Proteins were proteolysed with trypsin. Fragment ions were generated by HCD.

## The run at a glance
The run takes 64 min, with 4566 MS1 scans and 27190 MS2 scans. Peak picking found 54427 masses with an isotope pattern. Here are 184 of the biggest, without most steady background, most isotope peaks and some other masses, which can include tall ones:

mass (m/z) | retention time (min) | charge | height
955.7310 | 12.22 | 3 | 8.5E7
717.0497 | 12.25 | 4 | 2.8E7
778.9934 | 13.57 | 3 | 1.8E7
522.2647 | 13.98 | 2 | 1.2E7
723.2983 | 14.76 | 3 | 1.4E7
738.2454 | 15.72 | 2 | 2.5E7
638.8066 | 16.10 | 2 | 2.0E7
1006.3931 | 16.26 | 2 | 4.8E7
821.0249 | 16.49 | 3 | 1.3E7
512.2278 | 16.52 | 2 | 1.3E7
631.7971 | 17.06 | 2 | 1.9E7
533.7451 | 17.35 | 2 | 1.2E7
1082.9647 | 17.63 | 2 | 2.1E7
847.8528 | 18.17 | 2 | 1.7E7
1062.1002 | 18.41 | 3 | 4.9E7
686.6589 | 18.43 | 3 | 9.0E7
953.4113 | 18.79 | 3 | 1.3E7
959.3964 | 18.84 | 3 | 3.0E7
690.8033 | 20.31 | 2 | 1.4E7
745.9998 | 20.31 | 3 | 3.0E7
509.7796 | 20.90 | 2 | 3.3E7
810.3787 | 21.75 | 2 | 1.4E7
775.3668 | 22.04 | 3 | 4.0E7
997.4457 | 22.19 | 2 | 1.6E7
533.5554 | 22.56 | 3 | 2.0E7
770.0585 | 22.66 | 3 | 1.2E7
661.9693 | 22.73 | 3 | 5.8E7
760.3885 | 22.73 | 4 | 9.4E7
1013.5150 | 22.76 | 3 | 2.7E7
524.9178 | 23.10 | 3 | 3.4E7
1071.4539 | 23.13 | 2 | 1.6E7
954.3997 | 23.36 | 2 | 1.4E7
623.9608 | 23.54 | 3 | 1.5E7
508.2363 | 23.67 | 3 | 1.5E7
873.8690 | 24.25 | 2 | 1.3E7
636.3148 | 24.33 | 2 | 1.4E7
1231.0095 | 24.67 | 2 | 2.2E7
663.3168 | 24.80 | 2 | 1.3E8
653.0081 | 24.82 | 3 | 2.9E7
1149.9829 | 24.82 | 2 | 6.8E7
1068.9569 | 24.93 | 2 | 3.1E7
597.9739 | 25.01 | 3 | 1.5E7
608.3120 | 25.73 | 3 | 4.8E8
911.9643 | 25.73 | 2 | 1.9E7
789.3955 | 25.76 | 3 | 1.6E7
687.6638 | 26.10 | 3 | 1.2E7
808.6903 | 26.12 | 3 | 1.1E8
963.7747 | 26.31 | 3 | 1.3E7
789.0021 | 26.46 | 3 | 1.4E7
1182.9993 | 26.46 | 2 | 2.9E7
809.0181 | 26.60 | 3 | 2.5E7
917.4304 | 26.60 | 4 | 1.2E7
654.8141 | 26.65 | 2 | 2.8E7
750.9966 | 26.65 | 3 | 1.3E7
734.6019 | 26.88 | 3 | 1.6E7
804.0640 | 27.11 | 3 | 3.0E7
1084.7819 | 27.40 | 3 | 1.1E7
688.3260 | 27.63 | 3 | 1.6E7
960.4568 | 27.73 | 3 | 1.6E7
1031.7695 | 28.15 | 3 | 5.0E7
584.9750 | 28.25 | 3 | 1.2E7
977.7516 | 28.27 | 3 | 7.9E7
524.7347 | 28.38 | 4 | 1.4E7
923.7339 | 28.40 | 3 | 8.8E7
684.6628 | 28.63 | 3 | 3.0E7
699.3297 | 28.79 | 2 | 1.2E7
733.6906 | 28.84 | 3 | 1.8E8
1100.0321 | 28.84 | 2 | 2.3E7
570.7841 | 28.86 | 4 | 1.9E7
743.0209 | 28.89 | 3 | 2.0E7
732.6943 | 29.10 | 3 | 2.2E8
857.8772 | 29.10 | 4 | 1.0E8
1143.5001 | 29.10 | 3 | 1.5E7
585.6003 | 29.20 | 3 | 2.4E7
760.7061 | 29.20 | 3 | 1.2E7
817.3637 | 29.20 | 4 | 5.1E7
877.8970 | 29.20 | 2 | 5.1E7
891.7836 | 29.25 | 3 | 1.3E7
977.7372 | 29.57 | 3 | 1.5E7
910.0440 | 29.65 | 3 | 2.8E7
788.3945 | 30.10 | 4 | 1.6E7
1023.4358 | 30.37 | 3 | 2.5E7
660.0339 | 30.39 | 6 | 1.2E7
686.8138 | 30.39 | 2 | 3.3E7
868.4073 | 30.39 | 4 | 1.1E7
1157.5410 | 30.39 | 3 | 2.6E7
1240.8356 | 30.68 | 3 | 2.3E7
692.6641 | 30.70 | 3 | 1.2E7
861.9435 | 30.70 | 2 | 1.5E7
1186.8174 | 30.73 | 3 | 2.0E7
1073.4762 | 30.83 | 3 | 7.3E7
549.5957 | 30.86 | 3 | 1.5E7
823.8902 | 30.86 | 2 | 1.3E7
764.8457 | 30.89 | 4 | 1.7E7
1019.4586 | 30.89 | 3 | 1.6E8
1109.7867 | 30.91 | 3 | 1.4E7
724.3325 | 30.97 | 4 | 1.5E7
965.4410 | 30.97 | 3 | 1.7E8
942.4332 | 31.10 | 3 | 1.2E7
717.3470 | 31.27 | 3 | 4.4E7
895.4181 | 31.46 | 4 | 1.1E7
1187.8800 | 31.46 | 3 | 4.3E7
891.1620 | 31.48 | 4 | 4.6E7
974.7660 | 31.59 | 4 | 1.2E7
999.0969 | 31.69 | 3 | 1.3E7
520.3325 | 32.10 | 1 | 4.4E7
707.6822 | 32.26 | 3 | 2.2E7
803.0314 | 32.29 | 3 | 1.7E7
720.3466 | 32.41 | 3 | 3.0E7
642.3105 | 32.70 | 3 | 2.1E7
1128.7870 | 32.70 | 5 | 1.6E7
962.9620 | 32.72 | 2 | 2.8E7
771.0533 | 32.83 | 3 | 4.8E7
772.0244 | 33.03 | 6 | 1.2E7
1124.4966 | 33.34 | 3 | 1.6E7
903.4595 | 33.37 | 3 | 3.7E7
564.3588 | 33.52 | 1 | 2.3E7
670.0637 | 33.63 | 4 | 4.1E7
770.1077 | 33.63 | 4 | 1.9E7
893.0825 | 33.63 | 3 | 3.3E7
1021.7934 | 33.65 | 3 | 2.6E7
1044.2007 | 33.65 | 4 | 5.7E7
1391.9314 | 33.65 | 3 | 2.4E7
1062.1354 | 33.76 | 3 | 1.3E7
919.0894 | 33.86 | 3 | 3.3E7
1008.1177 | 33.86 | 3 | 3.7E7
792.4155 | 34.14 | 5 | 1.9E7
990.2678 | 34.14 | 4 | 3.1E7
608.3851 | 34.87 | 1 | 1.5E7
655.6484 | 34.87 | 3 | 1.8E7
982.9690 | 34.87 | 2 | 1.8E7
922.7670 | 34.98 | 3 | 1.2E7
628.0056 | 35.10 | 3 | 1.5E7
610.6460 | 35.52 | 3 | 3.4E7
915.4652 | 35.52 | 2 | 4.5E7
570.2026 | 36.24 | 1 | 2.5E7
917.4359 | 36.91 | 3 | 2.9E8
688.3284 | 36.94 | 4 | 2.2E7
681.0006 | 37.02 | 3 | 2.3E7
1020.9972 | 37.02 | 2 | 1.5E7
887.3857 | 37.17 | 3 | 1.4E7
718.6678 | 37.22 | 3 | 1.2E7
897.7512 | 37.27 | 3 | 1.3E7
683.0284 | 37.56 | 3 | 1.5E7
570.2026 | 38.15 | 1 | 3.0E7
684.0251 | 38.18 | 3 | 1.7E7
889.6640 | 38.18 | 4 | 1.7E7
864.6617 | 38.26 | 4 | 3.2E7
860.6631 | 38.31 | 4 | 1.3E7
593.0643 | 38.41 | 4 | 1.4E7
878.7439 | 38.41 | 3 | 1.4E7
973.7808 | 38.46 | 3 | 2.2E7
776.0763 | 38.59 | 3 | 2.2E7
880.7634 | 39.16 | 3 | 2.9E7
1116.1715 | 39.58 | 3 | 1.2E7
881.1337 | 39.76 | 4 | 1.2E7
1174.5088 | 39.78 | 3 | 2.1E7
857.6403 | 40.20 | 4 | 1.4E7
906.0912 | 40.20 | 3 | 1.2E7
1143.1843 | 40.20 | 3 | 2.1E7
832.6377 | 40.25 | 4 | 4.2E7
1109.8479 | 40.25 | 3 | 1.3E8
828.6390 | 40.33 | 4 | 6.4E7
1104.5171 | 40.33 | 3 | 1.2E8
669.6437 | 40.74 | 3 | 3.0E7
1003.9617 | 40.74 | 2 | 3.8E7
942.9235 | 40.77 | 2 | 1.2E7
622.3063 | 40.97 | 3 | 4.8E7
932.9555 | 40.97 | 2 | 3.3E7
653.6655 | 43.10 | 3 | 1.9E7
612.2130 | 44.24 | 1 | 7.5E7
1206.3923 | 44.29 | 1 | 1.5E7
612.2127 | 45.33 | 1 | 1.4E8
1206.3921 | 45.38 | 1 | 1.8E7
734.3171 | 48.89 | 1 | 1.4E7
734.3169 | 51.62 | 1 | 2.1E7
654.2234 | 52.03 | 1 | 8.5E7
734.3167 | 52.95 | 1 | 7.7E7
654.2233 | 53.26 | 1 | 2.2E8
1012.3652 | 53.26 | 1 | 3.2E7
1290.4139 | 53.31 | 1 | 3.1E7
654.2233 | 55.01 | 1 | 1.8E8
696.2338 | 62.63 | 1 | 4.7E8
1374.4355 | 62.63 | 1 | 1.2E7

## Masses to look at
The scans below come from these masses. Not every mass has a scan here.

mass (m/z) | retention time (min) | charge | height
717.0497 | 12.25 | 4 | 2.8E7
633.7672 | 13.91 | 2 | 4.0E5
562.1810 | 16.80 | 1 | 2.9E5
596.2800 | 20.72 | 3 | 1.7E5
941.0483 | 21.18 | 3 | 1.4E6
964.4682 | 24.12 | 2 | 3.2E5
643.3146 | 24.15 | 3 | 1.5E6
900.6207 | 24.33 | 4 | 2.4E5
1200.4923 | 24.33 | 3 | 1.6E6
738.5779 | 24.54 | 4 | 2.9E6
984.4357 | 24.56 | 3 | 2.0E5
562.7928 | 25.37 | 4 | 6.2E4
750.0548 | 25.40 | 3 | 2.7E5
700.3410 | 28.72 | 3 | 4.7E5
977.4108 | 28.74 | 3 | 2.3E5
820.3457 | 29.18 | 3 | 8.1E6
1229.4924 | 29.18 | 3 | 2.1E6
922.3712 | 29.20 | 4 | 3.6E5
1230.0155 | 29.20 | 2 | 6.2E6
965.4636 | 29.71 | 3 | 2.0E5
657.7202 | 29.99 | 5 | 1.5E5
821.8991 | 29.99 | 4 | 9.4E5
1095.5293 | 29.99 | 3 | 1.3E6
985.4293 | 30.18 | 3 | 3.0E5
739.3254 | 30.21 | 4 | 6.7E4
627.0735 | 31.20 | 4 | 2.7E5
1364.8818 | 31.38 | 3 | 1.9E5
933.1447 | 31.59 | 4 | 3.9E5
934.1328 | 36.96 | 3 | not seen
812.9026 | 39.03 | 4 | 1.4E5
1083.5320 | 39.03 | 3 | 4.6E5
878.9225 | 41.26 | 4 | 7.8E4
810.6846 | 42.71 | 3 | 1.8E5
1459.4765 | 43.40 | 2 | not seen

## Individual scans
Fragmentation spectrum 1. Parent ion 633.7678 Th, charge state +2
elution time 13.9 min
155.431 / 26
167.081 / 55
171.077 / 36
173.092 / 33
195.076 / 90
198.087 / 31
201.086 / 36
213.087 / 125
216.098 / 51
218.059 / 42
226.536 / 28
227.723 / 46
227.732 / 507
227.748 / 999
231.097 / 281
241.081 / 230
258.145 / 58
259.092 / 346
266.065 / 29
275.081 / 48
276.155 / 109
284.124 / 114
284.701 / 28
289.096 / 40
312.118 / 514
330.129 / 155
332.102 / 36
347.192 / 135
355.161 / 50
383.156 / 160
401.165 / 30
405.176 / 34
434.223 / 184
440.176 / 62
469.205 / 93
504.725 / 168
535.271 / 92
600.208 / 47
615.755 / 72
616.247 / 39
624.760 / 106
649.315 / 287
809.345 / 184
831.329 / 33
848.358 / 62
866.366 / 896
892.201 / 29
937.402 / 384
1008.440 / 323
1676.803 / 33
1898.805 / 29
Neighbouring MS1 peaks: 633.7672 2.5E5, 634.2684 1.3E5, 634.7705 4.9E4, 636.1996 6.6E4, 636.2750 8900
Suggested sequence: EEAAGC[Carbamidomethyl]NTSAEK (very high)
Peak assignments: 866.366 -> y8; 312.118 -> b3-H2O; 937.402 -> y9; 259.092 -> b2; 1008.440 -> y10; 649.315 -> y6; 231.097 -> a2; 241.081 -> b2-H2O; 434.223 -> y4; 809.345 -> y7; 504.725 -> y10^2; 383.156 -> b4-H2O; 330.129 -> b3; 347.192 -> y3; 276.155 -> y2; 624.760 -> parent-H2O^2; 469.205 -> y9^2; 535.271 -> y5; 848.358 -> y8-H2O; 440.176 -> b5-H2O; 258.145 -> y2-H2O; 216.098 -> int NT; 275.081 -> int C[Carbamidomethyl]N; 600.208 -> b6-H2O; 218.059 -> int GC[Carbamidomethyl]; 289.096 -> int AGC[Carbamidomethyl]; 332.102 -> int GC[Carbamidomethyl]N; 201.086 -> int EA; 405.176 -> y7^2; 173.092 -> int EA-CO; 198.087 -> int NT-H2O; 401.165 -> b4

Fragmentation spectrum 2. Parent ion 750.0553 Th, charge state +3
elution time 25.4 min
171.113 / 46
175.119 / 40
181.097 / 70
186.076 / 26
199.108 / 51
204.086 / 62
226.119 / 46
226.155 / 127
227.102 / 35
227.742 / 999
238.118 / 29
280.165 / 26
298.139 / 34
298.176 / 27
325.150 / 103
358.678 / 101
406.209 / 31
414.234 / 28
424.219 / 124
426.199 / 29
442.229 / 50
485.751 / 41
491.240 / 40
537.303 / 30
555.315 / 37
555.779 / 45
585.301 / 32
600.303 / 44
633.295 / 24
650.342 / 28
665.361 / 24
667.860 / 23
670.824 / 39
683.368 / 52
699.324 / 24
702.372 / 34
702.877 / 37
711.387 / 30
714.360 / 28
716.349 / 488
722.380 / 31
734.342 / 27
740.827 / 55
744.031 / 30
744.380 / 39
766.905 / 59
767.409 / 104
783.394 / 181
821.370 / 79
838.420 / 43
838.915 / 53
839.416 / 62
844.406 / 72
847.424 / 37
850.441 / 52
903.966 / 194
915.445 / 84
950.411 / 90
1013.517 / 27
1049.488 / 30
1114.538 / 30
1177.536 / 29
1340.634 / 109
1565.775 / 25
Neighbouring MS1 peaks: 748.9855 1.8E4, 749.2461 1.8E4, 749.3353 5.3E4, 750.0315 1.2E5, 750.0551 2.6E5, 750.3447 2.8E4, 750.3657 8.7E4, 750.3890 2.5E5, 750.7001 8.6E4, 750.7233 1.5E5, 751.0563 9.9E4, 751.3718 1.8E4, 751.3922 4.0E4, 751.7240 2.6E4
Suggested sequence: SGPTVLQPKPEAQAQPQMQGR (very high)
Peak assignments: 716.349 -> y6; 903.966 -> y16^2; 783.394 -> y14^2; 226.155 -> int PK; 424.219 -> b5-H2O; 1340.634 -> y12; 767.409 -> b15^2 13C; 325.150 -> b4-H2O; 358.678 -> y6^2; 915.445 -> y8; 844.406 -> y7; 181.097 -> int PT-H2O; 839.416 -> y15-NH3^2 13C; 766.905 -> b15^2; 838.915 -> y15-NH3^2; 683.368 -> b7; 199.108 -> int PT; 442.229 -> b5; 226.119 -> int QP; 171.113 -> int PT-CO; 838.420 -> y15-H2O^2; 175.119 -> y1; 491.240 -> y4; 670.824 -> y12^2; 744.380 -> parent-NH3^3; 555.315 -> b6; 702.877 -> b14^2; 847.424 -> y15^2; 227.102 -> int PE; 298.139 -> int PEA; 1114.538 -> y10; 537.303 -> b6-H2O; 426.199 -> int PEAQ; 414.234 -> a5; 298.176 -> int PTV; 280.165 -> int PTV-H2O; 1565.775 -> y14; 665.361 -> b7-H2O; 699.324 -> y6-NH3

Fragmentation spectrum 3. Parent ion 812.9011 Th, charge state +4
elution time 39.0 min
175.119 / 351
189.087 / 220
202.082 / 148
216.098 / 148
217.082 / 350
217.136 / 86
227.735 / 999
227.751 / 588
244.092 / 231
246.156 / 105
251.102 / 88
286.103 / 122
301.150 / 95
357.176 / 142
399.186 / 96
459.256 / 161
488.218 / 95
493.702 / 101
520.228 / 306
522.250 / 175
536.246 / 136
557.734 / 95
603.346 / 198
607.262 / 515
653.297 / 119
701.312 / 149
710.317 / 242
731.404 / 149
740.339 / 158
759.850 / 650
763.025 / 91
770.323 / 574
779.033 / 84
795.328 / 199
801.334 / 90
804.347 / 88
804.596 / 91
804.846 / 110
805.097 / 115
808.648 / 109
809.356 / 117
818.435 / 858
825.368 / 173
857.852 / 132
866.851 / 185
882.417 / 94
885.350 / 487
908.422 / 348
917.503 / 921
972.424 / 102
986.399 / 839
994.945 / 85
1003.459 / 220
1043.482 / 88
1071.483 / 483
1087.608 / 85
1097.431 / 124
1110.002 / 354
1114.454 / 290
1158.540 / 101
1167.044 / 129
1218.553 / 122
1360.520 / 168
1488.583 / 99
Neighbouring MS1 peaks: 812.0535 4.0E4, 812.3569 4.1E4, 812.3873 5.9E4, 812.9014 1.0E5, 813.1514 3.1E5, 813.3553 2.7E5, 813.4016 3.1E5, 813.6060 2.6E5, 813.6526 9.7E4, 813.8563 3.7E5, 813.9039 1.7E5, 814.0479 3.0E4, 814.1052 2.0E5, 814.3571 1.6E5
Suggested sequence: SESLQQNLLHGYAFSQDENGIVSQSEVIR (high)
Peak assignments: 917.503 -> y8; 818.435 -> y7; 770.323 -> b7-NH3; 1110.002 -> b20^2; 175.119 -> y1; 217.082 -> b2; 189.087 -> a2; 603.346 -> y5; 459.256 -> y8^2; 731.404 -> y6; 286.103 -> b3-H2O; 808.648 -> parent-NH3^4; 399.186 -> b4-H2O; 1087.608 -> y10
Looks chimeric with: VSQGHNGDLYFSNVMLQDMQTDYSC[Carbamidomethyl]NAR/4 at m/z 813.36, with 246.156 -> y2; 520.228 -> y4; 607.262 -> y5; 885.350 -> y7; 908.422 -> b9; 986.399 -> y8; 1071.483 -> b10; 1114.454 -> y9; 1218.553 -> b11; 1360.520 -> y11; 1488.583 -> y12

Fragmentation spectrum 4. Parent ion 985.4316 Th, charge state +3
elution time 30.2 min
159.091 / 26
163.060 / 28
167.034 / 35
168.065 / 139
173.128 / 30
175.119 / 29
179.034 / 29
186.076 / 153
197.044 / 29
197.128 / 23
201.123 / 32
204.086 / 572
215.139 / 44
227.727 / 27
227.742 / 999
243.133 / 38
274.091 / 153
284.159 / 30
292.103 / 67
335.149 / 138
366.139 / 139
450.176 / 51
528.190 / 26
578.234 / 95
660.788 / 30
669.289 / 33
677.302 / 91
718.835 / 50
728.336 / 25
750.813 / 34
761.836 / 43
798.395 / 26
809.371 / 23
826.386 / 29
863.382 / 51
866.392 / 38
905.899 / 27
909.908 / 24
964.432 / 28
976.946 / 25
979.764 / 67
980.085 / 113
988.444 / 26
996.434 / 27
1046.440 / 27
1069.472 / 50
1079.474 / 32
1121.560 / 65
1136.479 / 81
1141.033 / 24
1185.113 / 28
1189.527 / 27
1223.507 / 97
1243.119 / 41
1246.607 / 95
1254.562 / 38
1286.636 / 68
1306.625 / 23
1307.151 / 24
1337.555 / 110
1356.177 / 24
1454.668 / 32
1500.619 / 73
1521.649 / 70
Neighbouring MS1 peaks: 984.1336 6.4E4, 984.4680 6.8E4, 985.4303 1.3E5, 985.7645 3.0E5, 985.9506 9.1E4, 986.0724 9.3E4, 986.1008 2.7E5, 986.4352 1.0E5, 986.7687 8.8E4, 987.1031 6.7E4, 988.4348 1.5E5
Suggested sequence: LSSQC[Carbamidomethyl]LHQNGETVYNSGDTWVQDC[Carbamidomethyl]R (very high)
Peak assignments: 335.149 -> y2; 1337.555 -> y11; 1223.507 -> y10; 578.234 -> y4; 677.302 -> y5; 1136.479 -> y9; 1500.619 -> y12; 979.764 -> parent-NH3^3; 450.176 -> y3; 863.382 -> y6; 718.835 -> b13-H2O^2; 866.392 -> b15^2; 1254.562 -> b11; 750.813 -> y12^2; 1454.668 -> b13; 201.123 -> b2; 173.128 -> a2; 826.386 -> b7; 175.119 -> y1; 964.432 -> y7; 798.395 -> a7; 159.091 -> Imm-W; 909.908 -> b16^2; 809.371 -> b14^2

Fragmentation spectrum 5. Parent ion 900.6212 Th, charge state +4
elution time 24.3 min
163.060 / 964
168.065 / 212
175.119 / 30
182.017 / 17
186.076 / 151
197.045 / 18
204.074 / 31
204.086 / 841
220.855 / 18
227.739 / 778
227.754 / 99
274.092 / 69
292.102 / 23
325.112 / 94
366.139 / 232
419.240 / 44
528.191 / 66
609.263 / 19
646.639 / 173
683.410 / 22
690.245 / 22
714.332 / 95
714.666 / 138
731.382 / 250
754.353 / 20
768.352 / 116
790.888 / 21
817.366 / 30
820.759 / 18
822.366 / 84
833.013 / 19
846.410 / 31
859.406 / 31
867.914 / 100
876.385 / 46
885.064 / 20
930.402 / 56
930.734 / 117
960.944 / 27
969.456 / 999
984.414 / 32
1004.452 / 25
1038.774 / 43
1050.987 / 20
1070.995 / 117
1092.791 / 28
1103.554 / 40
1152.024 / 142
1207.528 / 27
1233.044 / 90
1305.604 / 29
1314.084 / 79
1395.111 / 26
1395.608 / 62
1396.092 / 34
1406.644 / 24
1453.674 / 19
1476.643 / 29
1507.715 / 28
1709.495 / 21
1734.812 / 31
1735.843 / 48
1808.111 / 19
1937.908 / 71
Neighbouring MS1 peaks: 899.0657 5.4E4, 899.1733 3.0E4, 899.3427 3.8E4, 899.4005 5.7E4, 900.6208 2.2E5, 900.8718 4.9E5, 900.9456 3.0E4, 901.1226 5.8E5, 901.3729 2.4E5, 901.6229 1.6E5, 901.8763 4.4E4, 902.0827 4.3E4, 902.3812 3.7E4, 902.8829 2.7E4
Suggested sequence: INTTSDEKDPTNPFR, glycosylated (about 1865 Da of glycan, composition uncertain) (high)
Peak assignments: 969.456 -> Y1^2; 204.086 -> HexNAc; 731.382 -> y6; 366.139 -> HexHexNAc; 168.065 -> HexNAc-2H2O; 646.639 -> Y1^3; 186.076 -> HexNAc-H2O; 1152.024 -> Y3^2; 714.666 -> Y2^3 13C; 1070.995 -> Y2^2; 768.352 -> Y3^3; 867.914 -> Y0^2; 714.332 -> Y2^3; 1233.044 -> Y4^2; 822.366 -> Y4^3; 1314.084 -> Y5^2; 1937.908 -> Y1; 528.191 -> Hex2HexNAc; 876.385 -> Y5^3; 419.240 -> y3; 1103.554 -> y9; 1734.812 -> Y0; 846.410 -> y7; 175.119 -> y1; 1305.604 -> y11; 1004.452 -> b9; 1406.644 -> y12; 754.353 -> y13^2

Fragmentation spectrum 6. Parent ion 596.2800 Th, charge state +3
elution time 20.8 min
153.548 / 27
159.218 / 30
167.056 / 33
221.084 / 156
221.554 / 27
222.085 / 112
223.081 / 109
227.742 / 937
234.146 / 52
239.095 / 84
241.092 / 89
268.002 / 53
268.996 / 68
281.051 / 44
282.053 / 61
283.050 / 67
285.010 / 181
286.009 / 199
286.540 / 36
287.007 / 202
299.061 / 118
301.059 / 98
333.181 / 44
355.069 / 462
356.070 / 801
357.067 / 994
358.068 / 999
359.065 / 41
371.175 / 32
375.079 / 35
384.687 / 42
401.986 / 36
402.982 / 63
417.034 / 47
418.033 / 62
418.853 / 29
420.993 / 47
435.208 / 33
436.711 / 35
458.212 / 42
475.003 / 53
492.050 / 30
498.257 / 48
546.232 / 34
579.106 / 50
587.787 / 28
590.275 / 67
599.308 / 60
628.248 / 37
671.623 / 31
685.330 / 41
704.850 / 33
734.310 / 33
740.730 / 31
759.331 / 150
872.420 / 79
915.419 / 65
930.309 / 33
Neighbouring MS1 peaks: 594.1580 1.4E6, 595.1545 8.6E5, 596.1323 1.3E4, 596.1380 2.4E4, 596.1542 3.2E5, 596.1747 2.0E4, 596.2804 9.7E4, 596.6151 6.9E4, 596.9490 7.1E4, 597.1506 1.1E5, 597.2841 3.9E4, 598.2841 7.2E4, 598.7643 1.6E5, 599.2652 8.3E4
Suggested sequence: KENAGGQTEIC[Carbamidomethyl]TTYSK (high)
Peak assignments: 759.331 -> y6; 872.420 -> y7; 590.275 -> parent-H2O^3; 915.419 -> b9; 599.308 -> y5; 234.146 -> y2; 498.257 -> y4; 384.687 -> b8-H2O^2; 458.212 -> b9^2; 685.330 -> b7; 436.711 -> y7^2

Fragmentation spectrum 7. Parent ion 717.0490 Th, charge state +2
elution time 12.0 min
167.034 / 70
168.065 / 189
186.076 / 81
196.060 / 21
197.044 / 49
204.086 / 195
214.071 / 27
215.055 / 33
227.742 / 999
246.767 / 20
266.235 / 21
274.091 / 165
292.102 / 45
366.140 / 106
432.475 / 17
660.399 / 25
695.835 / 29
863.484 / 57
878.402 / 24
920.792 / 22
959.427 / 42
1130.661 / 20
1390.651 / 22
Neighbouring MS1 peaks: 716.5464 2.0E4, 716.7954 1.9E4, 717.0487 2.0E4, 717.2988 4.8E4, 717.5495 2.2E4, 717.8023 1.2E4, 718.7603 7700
Suggested sequence: not identified

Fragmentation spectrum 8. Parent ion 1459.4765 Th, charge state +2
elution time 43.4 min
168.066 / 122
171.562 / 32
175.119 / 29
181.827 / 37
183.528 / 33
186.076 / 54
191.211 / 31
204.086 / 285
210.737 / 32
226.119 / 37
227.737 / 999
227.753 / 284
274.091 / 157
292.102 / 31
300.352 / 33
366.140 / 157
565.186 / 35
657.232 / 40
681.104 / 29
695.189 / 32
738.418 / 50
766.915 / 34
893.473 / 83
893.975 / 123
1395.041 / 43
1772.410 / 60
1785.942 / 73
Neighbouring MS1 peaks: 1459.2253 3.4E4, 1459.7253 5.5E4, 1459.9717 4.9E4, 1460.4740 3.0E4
Suggested sequence: no reliable match

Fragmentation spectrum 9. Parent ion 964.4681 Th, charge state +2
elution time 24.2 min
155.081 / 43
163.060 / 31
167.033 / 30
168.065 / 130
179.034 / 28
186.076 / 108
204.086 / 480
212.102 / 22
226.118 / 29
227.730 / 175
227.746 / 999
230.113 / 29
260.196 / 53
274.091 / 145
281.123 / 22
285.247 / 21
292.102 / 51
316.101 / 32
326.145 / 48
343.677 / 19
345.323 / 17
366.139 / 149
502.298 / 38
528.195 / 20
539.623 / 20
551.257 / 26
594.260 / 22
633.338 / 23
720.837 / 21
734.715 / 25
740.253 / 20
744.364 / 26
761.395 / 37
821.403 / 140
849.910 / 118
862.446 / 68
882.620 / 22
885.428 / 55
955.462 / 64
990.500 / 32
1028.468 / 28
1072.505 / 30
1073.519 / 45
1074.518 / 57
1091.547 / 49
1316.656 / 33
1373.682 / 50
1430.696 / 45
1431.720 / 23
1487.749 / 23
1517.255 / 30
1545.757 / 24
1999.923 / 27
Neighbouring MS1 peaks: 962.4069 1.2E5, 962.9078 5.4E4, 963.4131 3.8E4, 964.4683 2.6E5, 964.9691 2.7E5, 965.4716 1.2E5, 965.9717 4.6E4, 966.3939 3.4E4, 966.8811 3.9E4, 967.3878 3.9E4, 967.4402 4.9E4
Suggested sequence: ASAGPGGGGPQTQTQMNQLK (very high)
Peak assignments: 821.403 -> y16^2; 849.910 -> y17^2; 862.446 -> y7; 955.462 -> parent-H2O^2; 1074.518 -> y9-NH3; 885.428 -> y18^2; 260.196 -> y2; 1373.682 -> y12; 1091.547 -> y9; 326.145 -> int PGGGG; 1430.696 -> y13; 502.298 -> y4; 761.395 -> y6; 1316.656 -> y11; 990.500 -> y8; 226.118 -> int AGP; 230.113 -> b3; 744.364 -> y14^2; 633.338 -> y5; 594.260 -> b9-H2O; 212.102 -> b3-H2O

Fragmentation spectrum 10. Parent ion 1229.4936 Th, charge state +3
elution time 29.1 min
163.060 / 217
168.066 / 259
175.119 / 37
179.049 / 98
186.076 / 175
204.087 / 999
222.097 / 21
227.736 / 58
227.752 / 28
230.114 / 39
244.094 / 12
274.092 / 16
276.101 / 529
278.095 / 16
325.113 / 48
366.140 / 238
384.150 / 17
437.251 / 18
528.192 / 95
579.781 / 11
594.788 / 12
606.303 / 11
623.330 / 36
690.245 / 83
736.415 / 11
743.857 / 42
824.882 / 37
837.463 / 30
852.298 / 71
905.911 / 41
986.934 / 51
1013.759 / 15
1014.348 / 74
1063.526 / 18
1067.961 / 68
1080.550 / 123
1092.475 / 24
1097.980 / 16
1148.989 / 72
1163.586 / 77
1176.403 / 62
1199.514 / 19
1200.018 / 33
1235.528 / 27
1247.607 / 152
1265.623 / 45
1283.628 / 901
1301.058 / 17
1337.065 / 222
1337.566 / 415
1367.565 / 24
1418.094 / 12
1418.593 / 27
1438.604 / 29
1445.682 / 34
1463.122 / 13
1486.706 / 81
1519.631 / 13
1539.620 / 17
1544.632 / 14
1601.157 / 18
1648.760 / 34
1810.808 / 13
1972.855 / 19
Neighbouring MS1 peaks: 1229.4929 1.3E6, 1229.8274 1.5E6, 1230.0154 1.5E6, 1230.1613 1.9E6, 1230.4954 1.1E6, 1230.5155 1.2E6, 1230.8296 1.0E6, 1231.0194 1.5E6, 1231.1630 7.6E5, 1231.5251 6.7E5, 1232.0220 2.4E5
Suggested sequence: NETIWYVR with an N-glycan of about 2604 Da, composition not settled, taking the precursor as the M+2 isotope peak (high)
Peak assignments: 204.087 -> HexNAc; 1283.628 -> Y1; 168.066 -> HexNAc-2H2O; 366.140 -> HexHexNAc; 186.076 -> HexNAc-H2O; 1080.550 -> Y0; 528.192 -> Hex2HexNAc; 1486.706 -> Y2; 986.934 -> Y5^2; 743.857 -> Y2^2; 905.911 -> Y4^2; 824.882 -> Y3^2; 175.119 -> y1; 623.330 -> y4; 1648.760 -> Y3; 837.463 -> y6; 1972.855 -> Y5; 437.251 -> y3; 1810.808 -> Y4; 244.094 -> b2; 736.415 -> y5; 606.303 -> y4-NH3

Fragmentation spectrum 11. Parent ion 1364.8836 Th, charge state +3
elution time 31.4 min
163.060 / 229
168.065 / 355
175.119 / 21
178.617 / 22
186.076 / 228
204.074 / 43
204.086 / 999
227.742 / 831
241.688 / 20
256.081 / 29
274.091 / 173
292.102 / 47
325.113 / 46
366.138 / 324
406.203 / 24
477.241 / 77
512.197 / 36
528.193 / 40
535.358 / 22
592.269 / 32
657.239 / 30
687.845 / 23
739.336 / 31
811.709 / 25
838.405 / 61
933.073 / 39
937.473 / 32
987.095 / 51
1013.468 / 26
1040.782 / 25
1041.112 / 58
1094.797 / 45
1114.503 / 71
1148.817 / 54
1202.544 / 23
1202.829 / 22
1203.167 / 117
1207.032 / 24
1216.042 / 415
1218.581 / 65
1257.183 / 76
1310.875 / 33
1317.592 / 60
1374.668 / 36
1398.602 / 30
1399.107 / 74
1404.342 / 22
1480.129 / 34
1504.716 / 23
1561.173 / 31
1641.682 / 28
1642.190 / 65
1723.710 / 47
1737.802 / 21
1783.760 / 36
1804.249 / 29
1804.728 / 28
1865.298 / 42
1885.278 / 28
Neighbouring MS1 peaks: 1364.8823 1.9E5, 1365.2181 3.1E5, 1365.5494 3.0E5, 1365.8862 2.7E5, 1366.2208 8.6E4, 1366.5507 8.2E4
Suggested sequence: AMNSSSFEGVSGHVVFDASGSR plus an N-glycan near 1865 Da; its composition is open (high)
Peak assignments: 204.086 -> HexNAc; 1216.042 -> Y1^2; 168.065 -> HexNAc-2H2O; 366.138 -> HexHexNAc; 186.076 -> HexNAc-H2O; 477.241 -> y5; 1399.107 -> Y3^2 13C; 1114.503 -> Y0^2; 1218.581 -> y12; 838.405 -> y8; 1317.592 -> Y2^2; 1041.112 -> Y5^3 13C; 528.193 -> Hex2HexNAc; 1374.668 -> y14; 937.473 -> y9; 592.269 -> y6; 739.336 -> y7; 1398.602 -> Y3^2; 1013.468 -> y20^2; 1040.782 -> Y5^3; 406.203 -> y4; 687.845 -> y14^2; 175.119 -> y1; 1737.802 -> y17

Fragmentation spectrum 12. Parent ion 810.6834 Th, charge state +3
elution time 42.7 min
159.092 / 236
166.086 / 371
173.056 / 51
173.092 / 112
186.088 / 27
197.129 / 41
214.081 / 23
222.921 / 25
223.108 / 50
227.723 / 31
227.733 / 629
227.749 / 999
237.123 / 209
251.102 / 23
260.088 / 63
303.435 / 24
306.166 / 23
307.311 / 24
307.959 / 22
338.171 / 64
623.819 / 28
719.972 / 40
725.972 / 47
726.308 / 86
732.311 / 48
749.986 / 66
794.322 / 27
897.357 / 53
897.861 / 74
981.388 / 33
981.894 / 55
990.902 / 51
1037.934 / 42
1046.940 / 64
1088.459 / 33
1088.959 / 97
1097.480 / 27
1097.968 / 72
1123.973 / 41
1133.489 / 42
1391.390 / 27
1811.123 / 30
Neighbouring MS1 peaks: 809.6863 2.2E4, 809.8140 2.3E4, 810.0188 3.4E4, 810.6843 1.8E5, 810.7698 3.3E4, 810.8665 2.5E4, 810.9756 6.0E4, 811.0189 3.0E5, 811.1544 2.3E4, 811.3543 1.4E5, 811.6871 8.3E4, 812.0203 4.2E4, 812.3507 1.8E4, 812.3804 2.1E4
Suggested sequence: DGSYSAFGDHNGQGQGNTWLTAF (high)
Peak assignments: 166.086 -> y1; 159.092 -> Imm-W; 237.123 -> y2; 1088.959 -> b21-NH3^2; 897.861 -> b18^2 13C; 338.171 -> y3; 1046.940 -> b20^2; 260.088 -> b3; 981.894 -> b19-NH3^2; 897.357 -> b18^2; 173.056 -> b2; 1037.934 -> b20-H2O^2; 1123.973 -> b22-H2O^2; 1088.459 -> b21-H2O^2; 981.388 -> b19-H2O^2

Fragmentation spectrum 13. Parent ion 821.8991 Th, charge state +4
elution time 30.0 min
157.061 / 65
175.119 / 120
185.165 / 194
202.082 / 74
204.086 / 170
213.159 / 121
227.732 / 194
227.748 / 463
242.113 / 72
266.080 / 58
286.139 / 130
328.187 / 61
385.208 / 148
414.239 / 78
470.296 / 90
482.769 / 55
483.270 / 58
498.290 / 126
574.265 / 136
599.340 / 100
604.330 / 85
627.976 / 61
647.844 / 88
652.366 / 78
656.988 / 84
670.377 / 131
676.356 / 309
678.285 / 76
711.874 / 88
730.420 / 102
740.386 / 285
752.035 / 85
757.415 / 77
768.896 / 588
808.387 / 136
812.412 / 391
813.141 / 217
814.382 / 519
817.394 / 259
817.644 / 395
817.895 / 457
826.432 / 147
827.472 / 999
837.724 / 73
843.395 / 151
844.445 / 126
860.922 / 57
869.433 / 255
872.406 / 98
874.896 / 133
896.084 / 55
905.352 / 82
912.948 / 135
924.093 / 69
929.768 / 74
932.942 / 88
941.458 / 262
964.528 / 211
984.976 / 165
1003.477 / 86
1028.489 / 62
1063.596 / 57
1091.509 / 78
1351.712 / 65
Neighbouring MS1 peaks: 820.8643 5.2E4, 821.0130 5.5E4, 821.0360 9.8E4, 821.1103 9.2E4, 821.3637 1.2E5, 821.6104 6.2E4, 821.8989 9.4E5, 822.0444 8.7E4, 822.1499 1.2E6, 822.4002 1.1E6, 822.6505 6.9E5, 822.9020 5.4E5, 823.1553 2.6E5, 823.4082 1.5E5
Suggested sequence: VLDGLTASSPGSGSSSGSNSGGAGSGSVHPGGTAGVLR (very high)
Peak assignments: 827.472 -> y9; 768.896 -> y18^2; 814.382 -> y29^3; 817.895 -> parent-NH3^4 13C; 817.644 -> parent-NH3^4; 812.412 -> y19^2; 676.356 -> y15^2; 740.386 -> y17^2; 941.458 -> y22^2; 817.394 -> parent-H2O^4; 869.433 -> y20^2; 964.528 -> y10; 185.165 -> a2; 984.976 -> y23^2; 843.395 -> y30^3; 385.208 -> b4; 826.432 -> b9-H2O; 912.948 -> y21^2; 670.377 -> b7; 286.139 -> int LDG; 498.290 -> b5; 844.445 -> b9; 213.159 -> b2; 175.119 -> y1; 730.420 -> y8; 599.340 -> b6; 872.406 -> y31^3; 470.296 -> a5; 647.844 -> y14^2; 932.942 -> y22-NH3^2; 711.874 -> y16^2; 604.330 -> y13^2; 656.988 -> y23^3; 414.239 -> y9^2; 652.366 -> b7-H2O; 1091.509 -> y26-H2O^2; 757.415 -> b8; 202.082 -> int SN; 929.768 -> y33^3; 242.113 -> int SPG; 1351.712 -> y15; 1028.489 -> y24^2; 328.187 -> b3; 627.976 -> y22^3; 483.270 -> y10^2 13C; 1063.596 -> y11; 860.922 -> y20-NH3^2; 896.084 -> y32^3; 482.769 -> y10^2

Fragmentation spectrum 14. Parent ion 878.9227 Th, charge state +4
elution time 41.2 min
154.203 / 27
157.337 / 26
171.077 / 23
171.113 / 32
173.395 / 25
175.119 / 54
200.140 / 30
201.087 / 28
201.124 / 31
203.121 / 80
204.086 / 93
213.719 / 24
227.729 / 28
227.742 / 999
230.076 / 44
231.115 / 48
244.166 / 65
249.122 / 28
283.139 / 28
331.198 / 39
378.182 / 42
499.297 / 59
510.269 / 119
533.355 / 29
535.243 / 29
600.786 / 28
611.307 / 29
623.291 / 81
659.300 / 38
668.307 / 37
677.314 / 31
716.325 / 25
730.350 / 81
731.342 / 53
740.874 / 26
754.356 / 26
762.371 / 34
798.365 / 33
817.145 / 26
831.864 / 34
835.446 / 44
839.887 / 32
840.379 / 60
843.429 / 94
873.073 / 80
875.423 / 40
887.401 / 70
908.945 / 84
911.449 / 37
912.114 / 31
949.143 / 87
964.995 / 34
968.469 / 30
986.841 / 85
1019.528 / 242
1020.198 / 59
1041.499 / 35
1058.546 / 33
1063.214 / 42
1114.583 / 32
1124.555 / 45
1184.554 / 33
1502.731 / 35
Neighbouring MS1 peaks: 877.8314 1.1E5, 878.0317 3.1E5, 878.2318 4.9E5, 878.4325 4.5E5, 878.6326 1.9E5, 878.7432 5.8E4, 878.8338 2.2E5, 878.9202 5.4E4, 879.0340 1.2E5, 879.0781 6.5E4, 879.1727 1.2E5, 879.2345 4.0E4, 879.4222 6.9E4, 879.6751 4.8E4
Suggested sequence: AESTSSISSTNSLSAATTPTVENEQPSLVWFDR (low)
Peak assignments: 1019.528 -> y8; 510.269 -> y8^2; 908.945 -> y15^2; 623.291 -> y4; 175.119 -> y1; 1124.555 -> y20^2; 835.446 -> y6; 201.087 -> b2

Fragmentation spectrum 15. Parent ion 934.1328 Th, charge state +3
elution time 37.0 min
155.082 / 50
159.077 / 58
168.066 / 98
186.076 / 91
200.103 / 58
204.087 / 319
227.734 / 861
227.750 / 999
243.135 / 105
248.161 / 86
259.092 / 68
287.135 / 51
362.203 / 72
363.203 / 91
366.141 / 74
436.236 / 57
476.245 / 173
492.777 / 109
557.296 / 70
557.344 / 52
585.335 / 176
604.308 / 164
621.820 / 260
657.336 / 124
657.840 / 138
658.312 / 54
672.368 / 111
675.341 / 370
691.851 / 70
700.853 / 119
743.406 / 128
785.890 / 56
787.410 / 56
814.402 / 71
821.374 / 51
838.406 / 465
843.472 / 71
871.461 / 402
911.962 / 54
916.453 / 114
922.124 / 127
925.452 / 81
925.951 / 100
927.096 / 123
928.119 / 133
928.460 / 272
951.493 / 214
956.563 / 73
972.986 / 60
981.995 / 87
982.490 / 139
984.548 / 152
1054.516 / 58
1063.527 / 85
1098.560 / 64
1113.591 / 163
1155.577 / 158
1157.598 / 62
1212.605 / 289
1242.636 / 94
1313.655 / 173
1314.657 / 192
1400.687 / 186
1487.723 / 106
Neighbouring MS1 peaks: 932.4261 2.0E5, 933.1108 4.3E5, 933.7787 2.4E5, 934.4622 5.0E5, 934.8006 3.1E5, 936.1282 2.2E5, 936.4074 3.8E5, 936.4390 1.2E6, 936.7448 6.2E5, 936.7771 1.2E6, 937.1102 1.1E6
Suggested sequence: RVESISAQLEEASSTGGFLYAQNNTK (very high)
Peak assignments: 838.406 -> y7; 871.461 -> b8; 675.341 -> y6; 1212.605 -> y11; 928.460 -> parent-NH3^3; 621.820 -> b11^2; 951.493 -> y8; 1314.657 -> b12 13C; 1400.687 -> b13; 585.335 -> b5; 1313.655 -> b12; 476.245 -> y4; 604.308 -> y5; 1113.591 -> b10; 1155.577 -> y10; 984.548 -> b9; 982.490 -> b19^2 13C; 657.840 -> b12^2 13C; 928.119 -> parent-H2O^3; 743.406 -> b7; 657.336 -> b12^2; 700.853 -> b13^2; 916.453 -> b18-H2O^2; 672.368 -> b6; 492.777 -> b9^2; 1487.723 -> b14; 243.135 -> int LE; 925.951 -> b18^2 13C; 1242.636 -> b11; 363.203 -> b7-H2O^2; 981.995 -> b19^2; 248.161 -> y2; 1063.527 -> b20^2; 925.452 -> b18^2; 362.203 -> y3; 843.472 -> a8; 814.402 -> b16-H2O^2; 691.851 -> b13-H2O^2; 557.296 -> b10^2; 259.092 -> int EE; 1098.560 -> y9; 972.986 -> b19-H2O^2; 1054.516 -> b20-H2O^2; 159.077 -> int SA; 200.103 -> int AQ; 436.236 -> b8^2; 785.890 -> b15-H2O^2; 658.312 -> y6-NH3; 557.344 -> a5; 287.135 -> int SAQ; 821.374 -> y7-NH3

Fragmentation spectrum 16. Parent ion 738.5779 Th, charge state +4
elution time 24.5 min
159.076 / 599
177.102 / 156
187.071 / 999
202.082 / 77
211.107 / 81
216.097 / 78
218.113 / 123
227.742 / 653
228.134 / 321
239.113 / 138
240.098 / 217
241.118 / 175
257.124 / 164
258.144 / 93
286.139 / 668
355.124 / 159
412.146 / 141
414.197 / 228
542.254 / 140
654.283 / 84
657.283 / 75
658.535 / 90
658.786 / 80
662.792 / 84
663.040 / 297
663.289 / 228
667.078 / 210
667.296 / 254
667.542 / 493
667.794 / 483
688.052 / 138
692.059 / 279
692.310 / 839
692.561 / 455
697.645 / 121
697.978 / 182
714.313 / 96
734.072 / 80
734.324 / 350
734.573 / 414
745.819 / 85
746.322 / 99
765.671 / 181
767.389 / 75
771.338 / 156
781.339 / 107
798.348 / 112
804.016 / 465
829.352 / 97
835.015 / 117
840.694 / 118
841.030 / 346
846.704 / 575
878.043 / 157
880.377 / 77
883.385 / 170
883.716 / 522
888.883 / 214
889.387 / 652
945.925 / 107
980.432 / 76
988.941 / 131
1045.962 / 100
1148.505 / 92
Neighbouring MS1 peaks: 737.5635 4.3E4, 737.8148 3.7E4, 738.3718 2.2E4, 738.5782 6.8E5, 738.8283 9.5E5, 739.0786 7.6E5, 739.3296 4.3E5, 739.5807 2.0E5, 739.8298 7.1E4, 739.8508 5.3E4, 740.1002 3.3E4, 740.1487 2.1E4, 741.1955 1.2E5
Suggested sequence: DAVQQDGFNSLNTAHTTENHGTGNHSAQ (high)
Peak assignments: 187.071 -> b2; 692.310 -> y26^4 13C; 286.139 -> b3; 889.387 -> y25^3; 159.076 -> a2; 846.704 -> y24^3; 667.542 -> y25^4 13C; 667.794 -> y25^4 13C2; 804.016 -> y23^3; 692.561 -> y26^4 13C2; 734.573 -> parent-NH3^4 13C; 734.324 -> parent-NH3^4; 228.134 -> int VQ; 692.059 -> y26^4; 667.296 -> y25^4; 414.197 -> b4; 888.883 -> y17^2; 697.978 -> y20^3 13C; 765.671 -> y22^3; 257.124 -> int QQ; 771.338 -> y8; 542.254 -> b5; 239.113 -> int HT; 988.941 -> y19^2; 218.113 -> y2; 697.645 -> y20^3; 781.339 -> y15^2; 1045.962 -> y20^2; 746.322 -> y14^2 13C; 258.144 -> a3; 745.819 -> y14^2; 734.072 -> parent-H2O^4; 216.097 -> int NT; 202.082 -> int NS; 880.377 -> y17-NH3^2; 980.432 -> y19-NH3^2; 657.283 -> b6

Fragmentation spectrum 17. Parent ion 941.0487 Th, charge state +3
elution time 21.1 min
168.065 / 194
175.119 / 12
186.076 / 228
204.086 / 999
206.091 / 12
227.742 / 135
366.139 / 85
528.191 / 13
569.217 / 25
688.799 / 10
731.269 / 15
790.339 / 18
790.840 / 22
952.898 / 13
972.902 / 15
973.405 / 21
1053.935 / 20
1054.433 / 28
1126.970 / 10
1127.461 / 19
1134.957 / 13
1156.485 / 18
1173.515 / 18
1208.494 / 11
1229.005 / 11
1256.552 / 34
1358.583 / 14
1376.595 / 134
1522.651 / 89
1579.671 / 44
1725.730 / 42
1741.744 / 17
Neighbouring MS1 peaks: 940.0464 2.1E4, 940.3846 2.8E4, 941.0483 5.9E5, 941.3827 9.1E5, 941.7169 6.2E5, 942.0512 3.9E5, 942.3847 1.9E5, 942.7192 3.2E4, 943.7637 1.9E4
Suggested sequence: no reliable match

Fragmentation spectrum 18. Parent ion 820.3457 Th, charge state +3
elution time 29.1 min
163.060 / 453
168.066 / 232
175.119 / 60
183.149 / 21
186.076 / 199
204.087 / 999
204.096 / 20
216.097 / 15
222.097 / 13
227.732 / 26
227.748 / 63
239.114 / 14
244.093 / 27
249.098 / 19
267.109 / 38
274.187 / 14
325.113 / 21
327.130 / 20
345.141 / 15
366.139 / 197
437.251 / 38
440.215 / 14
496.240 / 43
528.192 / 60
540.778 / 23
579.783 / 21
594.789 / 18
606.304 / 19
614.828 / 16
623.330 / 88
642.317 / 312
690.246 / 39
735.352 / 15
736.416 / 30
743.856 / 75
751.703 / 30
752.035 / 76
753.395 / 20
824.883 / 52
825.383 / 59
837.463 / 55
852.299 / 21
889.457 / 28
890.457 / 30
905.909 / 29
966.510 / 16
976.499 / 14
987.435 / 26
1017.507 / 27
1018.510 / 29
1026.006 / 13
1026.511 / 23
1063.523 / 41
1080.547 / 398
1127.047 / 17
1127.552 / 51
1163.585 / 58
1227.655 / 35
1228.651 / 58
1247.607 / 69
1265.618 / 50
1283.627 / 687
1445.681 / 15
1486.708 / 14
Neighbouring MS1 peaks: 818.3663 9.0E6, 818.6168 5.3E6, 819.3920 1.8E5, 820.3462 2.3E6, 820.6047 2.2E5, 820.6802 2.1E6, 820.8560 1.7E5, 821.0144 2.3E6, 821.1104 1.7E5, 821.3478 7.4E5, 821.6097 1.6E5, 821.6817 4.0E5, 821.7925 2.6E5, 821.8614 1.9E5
Suggested sequence: N[Glycan:HexNAc2Hex6]ETIWYVR (high)
Peak assignments: 204.087 -> HexNAc; 1283.627 -> Y1; 1080.547 -> Y0; 642.317 -> Y1^2; 168.066 -> HexNAc-2H2O; 186.076 -> HexNAc-H2O; 366.139 -> HexHexNAc; 623.330 -> y4; 743.856 -> Y2^2; 175.119 -> y1; 528.192 -> Hex2HexNAc; 825.383 -> Y3^2 13C; 837.463 -> y6; 824.883 -> Y3^2; 496.240 -> Y2^3; 437.251 -> y3; 736.416 -> y5; 905.909 -> Y4^2; 244.093 -> b2; 540.778 -> Y0^2; 327.130 -> b3-H2O; 606.304 -> y4-NH3; 966.510 -> y7; 216.097 -> a2; 345.141 -> b3; 440.215 -> b4-H2O; 1486.708 -> Y2; 274.187 -> y2

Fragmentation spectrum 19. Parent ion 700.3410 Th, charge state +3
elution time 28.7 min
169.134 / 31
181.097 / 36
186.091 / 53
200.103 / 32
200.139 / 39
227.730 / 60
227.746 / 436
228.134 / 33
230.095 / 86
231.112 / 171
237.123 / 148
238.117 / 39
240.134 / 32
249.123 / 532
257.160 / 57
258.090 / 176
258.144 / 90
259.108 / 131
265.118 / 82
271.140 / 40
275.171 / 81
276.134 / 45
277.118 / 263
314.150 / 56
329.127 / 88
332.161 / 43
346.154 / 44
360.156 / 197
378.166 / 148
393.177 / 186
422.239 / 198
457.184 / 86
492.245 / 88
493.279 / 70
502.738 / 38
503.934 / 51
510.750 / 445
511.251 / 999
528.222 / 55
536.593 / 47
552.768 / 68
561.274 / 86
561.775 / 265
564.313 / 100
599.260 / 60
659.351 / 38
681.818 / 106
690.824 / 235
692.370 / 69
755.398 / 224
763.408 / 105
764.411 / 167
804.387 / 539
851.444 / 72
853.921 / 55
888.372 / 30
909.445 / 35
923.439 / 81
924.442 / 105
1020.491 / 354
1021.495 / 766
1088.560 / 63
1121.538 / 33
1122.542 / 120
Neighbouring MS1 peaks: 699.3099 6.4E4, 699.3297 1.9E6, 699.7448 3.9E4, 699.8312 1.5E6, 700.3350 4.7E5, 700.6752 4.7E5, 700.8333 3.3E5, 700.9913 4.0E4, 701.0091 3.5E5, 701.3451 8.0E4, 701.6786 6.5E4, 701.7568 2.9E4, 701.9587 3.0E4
Suggested sequence: TYQVPPVQPAS[Phospho]PGSHNALR (low)
Peak assignments: 804.387 -> y15^2; 755.398 -> y15-H3PO4^2; 393.177 -> b3; 237.123 -> a2; 492.245 -> b4; 265.118 -> b2; 851.444 -> y8; 1088.560 -> y11-H3PO4; 853.921 -> y16^2; 909.445 -> y17-NH3^2

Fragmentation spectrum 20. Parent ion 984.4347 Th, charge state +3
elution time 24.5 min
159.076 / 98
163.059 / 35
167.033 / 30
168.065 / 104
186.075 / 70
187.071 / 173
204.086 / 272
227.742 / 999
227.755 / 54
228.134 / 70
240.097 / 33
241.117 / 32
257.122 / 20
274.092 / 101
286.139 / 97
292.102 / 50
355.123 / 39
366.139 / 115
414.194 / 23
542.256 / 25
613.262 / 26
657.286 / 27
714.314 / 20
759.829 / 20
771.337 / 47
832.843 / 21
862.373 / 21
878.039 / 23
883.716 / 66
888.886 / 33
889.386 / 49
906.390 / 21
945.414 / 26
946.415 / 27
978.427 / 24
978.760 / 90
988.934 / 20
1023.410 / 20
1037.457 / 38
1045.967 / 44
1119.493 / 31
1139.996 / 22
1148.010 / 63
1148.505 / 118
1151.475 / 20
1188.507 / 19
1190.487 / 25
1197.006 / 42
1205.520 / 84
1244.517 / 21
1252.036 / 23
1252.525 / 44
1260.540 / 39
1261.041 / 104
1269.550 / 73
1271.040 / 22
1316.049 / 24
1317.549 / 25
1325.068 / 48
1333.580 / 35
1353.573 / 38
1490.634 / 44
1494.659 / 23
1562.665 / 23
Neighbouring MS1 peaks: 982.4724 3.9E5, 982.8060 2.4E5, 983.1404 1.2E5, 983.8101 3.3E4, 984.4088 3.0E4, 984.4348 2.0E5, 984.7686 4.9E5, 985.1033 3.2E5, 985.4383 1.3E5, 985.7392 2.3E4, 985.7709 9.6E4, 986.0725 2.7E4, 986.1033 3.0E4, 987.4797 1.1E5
Same neutral mass as scan 16, at another charge and at about the same time. Recurring here: that scan's b4, b5, b6, y8, y17^2, y19^2, y20^2 and y25^3.
Suggested sequence: DAVQQDGFNSLNTAHTTENHGTGNHSAQ (very high)
Peak assignments: 187.071 -> b2; 1148.505 -> y22^2 13C; 1261.041 -> y24-NH3^2; 159.076 -> a2; 286.139 -> b3; 978.760 -> parent-NH3^3; 1205.520 -> y23^2; 1269.550 -> y24^2; 1148.010 -> y22^2; 889.386 -> y25^3; 1325.068 -> y25-NH3^2; 771.337 -> y8; 1045.967 -> y20^2; 1490.634 -> y14; 1252.525 -> y12; 1197.006 -> y23-NH3^2; 1260.540 -> y24-H2O^2; 1037.457 -> y20-NH3^2; 1353.573 -> y13; 1333.580 -> y25^2; 888.886 -> y17^2; 1119.493 -> b21^2; 657.286 -> b6; 613.262 -> y6; 542.256 -> b5; 978.427 -> parent-H2O^3; 414.194 -> b4; 1151.475 -> y11; 988.934 -> y19^2

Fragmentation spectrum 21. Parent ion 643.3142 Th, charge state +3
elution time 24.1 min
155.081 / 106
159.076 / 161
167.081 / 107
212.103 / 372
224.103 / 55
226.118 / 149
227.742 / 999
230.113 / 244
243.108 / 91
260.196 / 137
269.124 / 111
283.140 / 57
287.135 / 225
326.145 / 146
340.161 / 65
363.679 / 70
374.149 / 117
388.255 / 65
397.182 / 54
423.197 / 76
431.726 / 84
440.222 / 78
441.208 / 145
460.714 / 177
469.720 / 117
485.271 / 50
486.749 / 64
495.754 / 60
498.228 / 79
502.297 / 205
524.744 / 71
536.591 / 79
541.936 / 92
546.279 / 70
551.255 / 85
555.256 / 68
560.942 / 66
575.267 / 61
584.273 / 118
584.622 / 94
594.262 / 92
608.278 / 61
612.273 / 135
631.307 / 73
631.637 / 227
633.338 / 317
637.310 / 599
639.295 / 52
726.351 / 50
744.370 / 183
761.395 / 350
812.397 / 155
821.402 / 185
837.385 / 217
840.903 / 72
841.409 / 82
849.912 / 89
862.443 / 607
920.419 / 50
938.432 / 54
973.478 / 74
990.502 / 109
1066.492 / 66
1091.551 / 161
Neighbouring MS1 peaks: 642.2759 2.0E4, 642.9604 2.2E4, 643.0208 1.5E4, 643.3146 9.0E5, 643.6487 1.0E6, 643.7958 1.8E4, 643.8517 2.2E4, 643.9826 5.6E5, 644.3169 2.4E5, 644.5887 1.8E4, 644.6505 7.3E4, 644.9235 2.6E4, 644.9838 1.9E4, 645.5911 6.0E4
Same neutral mass as scan 9, at another charge and at about the same time. Shared peaks include that scan's y5, y6, y7, y8, y9, y14^2, y16^2 and y17^2.
Suggested sequence: ASAGPGGGGPQTQTQMNQLK (very high)
Peak assignments: 862.443 -> y7; 637.310 -> parent-H2O^3; 212.103 -> b3-H2O; 761.395 -> y6; 633.338 -> y5; 230.113 -> b3; 287.135 -> b4; 837.385 -> b11; 502.297 -> y4; 821.402 -> y16^2; 744.370 -> y14^2; 159.076 -> b2; 1091.551 -> y9; 812.397 -> y16-H2O^2; 226.118 -> int PQ; 326.145 -> int PGGGG; 441.208 -> b6; 260.196 -> y2; 612.273 -> b9; 374.149 -> int QMN; 269.124 -> b4-H2O; 990.502 -> y8; 155.081 -> int GP; 594.262 -> b9-H2O; 243.108 -> int NQ; 849.912 -> y17^2; 431.726 -> y7^2; 841.409 -> y17-H2O^2 13C; 498.228 -> b7; 423.197 -> b6-H2O; 973.478 -> y8-NH3; 840.903 -> y17-H2O^2; 546.279 -> y9^2; 555.256 -> b8; 1066.492 -> b13; 340.161 -> int GGPQ; 388.255 -> y3; 486.749 -> y8-H2O^2; 495.754 -> y8^2; 283.140 -> int GPQ; 938.432 -> b12; 485.271 -> y4-NH3; 920.419 -> b12-H2O

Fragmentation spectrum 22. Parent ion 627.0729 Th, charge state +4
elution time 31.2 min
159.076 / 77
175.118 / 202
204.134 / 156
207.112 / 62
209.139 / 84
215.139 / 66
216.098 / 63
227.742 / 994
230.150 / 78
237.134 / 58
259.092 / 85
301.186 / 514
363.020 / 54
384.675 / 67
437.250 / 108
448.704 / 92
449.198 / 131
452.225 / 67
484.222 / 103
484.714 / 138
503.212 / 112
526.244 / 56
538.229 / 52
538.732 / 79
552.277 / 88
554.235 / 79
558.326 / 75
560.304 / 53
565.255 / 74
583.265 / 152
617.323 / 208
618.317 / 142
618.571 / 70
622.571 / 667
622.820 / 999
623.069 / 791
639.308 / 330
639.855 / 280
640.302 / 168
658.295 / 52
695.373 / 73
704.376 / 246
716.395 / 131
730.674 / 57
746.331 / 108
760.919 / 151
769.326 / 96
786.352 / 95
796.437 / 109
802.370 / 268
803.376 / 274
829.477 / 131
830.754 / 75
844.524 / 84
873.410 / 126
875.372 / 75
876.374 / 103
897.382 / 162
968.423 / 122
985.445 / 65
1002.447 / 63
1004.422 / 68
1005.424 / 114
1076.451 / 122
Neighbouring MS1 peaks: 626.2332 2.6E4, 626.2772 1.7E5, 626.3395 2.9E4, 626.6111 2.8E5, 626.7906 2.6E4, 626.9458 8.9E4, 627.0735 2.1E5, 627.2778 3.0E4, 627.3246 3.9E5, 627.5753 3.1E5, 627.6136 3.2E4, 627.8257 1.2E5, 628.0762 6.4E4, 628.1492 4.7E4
Suggested sequence: QGTFHSQQALEYGTKLVGGTTPGK (very high)
Peak assignments: 622.820 -> parent-NH3^4; 623.069 -> parent-NH3^4 13C; 622.571 -> parent-H2O^4; 301.186 -> y3; 639.855 -> y13^2; 704.376 -> y14^2; 617.323 -> y7; 897.382 -> b8-NH3; 204.134 -> y2; 760.919 -> y15^2; 484.714 -> b9-NH3^2; 716.395 -> y8; 449.198 -> b8-NH3^2; 829.477 -> y9; 968.423 -> b9-NH3; 796.437 -> y16^2; 484.222 -> b9-H2O^2; 769.326 -> b7-NH3; 786.352 -> b7; 448.704 -> b8-H2O^2; 554.235 -> b5-NH3; 230.150 -> int TK; 159.076 -> int GT; 558.326 -> y12^2; 695.373 -> y14-H2O^2; 384.675 -> b7-H2O^2; 985.445 -> b9; 216.098 -> int SQ; 560.304 -> y6; 658.295 -> b6
Looks chimeric with: HVQSMYEEAYSDYVR/3 at m/z 626.28, with 175.118 -> y1; 237.134 -> b2; 437.250 -> y3; 452.225 -> b4; 552.277 -> y4; 583.265 -> b5; 639.308 -> y5; 746.331 -> b6; 802.370 -> y6; 873.410 -> y7; 875.372 -> b7; 1002.447 -> y8

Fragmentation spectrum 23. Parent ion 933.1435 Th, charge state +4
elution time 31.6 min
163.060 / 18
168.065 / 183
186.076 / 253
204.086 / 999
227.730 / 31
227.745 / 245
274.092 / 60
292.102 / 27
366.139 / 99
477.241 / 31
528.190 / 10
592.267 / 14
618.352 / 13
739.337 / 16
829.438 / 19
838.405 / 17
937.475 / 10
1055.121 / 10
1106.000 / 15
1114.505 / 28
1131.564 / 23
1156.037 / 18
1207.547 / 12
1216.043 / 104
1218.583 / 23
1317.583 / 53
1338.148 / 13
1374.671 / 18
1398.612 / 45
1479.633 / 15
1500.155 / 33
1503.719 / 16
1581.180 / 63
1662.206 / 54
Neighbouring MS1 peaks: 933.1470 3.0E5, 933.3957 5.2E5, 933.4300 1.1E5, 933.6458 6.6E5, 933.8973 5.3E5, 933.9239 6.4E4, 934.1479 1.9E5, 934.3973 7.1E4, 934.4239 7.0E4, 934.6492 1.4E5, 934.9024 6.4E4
Suggested sequence: AMNSSSFEGVSGHVVFDASGSR carrying about 1502 Da of N-glycan of unsettled composition (high)
Peak assignments: 204.086 -> HexNAc; 186.076 -> HexNAc-H2O; 168.065 -> HexNAc-2H2O; 1216.043 -> Y1^2; 366.139 -> HexHexNAc; 1317.583 -> Y2^2; 1398.612 -> Y3^2; 477.241 -> y5; 1114.505 -> Y0^2; 1218.583 -> y12; 1131.564 -> y11; 1374.671 -> y14; 838.405 -> y8; 739.337 -> y7; 1503.719 -> y15; 1479.633 -> Y4^2; 592.267 -> y6; 937.475 -> y9; 528.190 -> Hex2HexNAc

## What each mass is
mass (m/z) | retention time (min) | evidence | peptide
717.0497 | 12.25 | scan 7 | unknown
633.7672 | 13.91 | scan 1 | EEAAGC[Carbamidomethyl]NTSAEK
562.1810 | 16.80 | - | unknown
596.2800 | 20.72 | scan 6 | KENAGGQTEIC[Carbamidomethyl]TTYSK
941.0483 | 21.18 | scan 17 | unknown
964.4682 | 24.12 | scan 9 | ASAGPGGGGPQTQTQMNQLK
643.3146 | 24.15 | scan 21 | ASAGPGGGGPQTQTQMNQLK
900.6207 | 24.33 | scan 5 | INTTSDEKDPTNPFR plus an N-glycan near 1865 Da; its composition is open
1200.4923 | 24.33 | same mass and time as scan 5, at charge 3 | INTTSDEKDPTNPFR carrying about 1865 Da of N-glycan of unsettled composition
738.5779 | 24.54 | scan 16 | DAVQQDGFNSLNTAHTTENHGTGNHSAQ
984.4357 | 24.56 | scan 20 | DAVQQDGFNSLNTAHTTENHGTGNHSAQ
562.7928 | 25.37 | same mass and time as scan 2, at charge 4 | SGPTVLQPKPEAQAQPQMQGR
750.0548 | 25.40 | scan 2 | SGPTVLQPKPEAQAQPQMQGR
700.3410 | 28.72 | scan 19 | TYQVPPVQPAS[Phospho]PGSHNALR (uncertain)
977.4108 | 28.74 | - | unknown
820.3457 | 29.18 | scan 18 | N[Glycan:HexNAc2Hex6]ETIWYVR
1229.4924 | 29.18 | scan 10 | NETIWYVR with an N-glycan of about 2604 Da, composition not settled, taking the precursor as the M+2 isotope peak
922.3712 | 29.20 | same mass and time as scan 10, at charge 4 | NETIWYVR plus an N-glycan near 2604 Da; its composition is open, taking the precursor as the M+2 isotope peak
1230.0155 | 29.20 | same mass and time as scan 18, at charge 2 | N[Glycan:HexNAc2Hex6]ETIWYVR
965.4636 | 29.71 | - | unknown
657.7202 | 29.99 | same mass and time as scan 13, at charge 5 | VLDGLTASSPGSGSSSGSNSGGAGSGSVHPGGTAGVLR
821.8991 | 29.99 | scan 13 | VLDGLTASSPGSGSSSGSNSGGAGSGSVHPGGTAGVLR
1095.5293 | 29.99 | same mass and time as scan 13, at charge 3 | VLDGLTASSPGSGSSSGSNSGGAGSGSVHPGGTAGVLR
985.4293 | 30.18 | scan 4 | LSSQC[Carbamidomethyl]LHQNGETVYNSGDTWVQDC[Carbamidomethyl]R
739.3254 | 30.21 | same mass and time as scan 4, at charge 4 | LSSQC[Carbamidomethyl]LHQNGETVYNSGDTWVQDC[Carbamidomethyl]R
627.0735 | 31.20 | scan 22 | QGTFHSQQALEYGTKLVGGTTPGK
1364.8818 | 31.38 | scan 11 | AMNSSSFEGVSGHVVFDASGSR, glycosylated (about 1865 Da of glycan, composition uncertain)
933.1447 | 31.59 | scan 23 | AMNSSSFEGVSGHVVFDASGSR carrying about 1502 Da of N-glycan of unsettled composition
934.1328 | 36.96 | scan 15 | RVESISAQLEEASSTGGFLYAQNNTK
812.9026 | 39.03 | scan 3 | SESLQQNLLHGYAFSQDENGIVSQSEVIR
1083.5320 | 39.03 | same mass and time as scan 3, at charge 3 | SESLQQNLLHGYAFSQDENGIVSQSEVIR
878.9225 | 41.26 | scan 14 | AESTSSISSTNSLSAATTPTVENEQPSLVWFDR (uncertain)
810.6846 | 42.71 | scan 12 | DGSYSAFGDHNGQGQGNTWLTAF
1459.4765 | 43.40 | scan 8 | unknown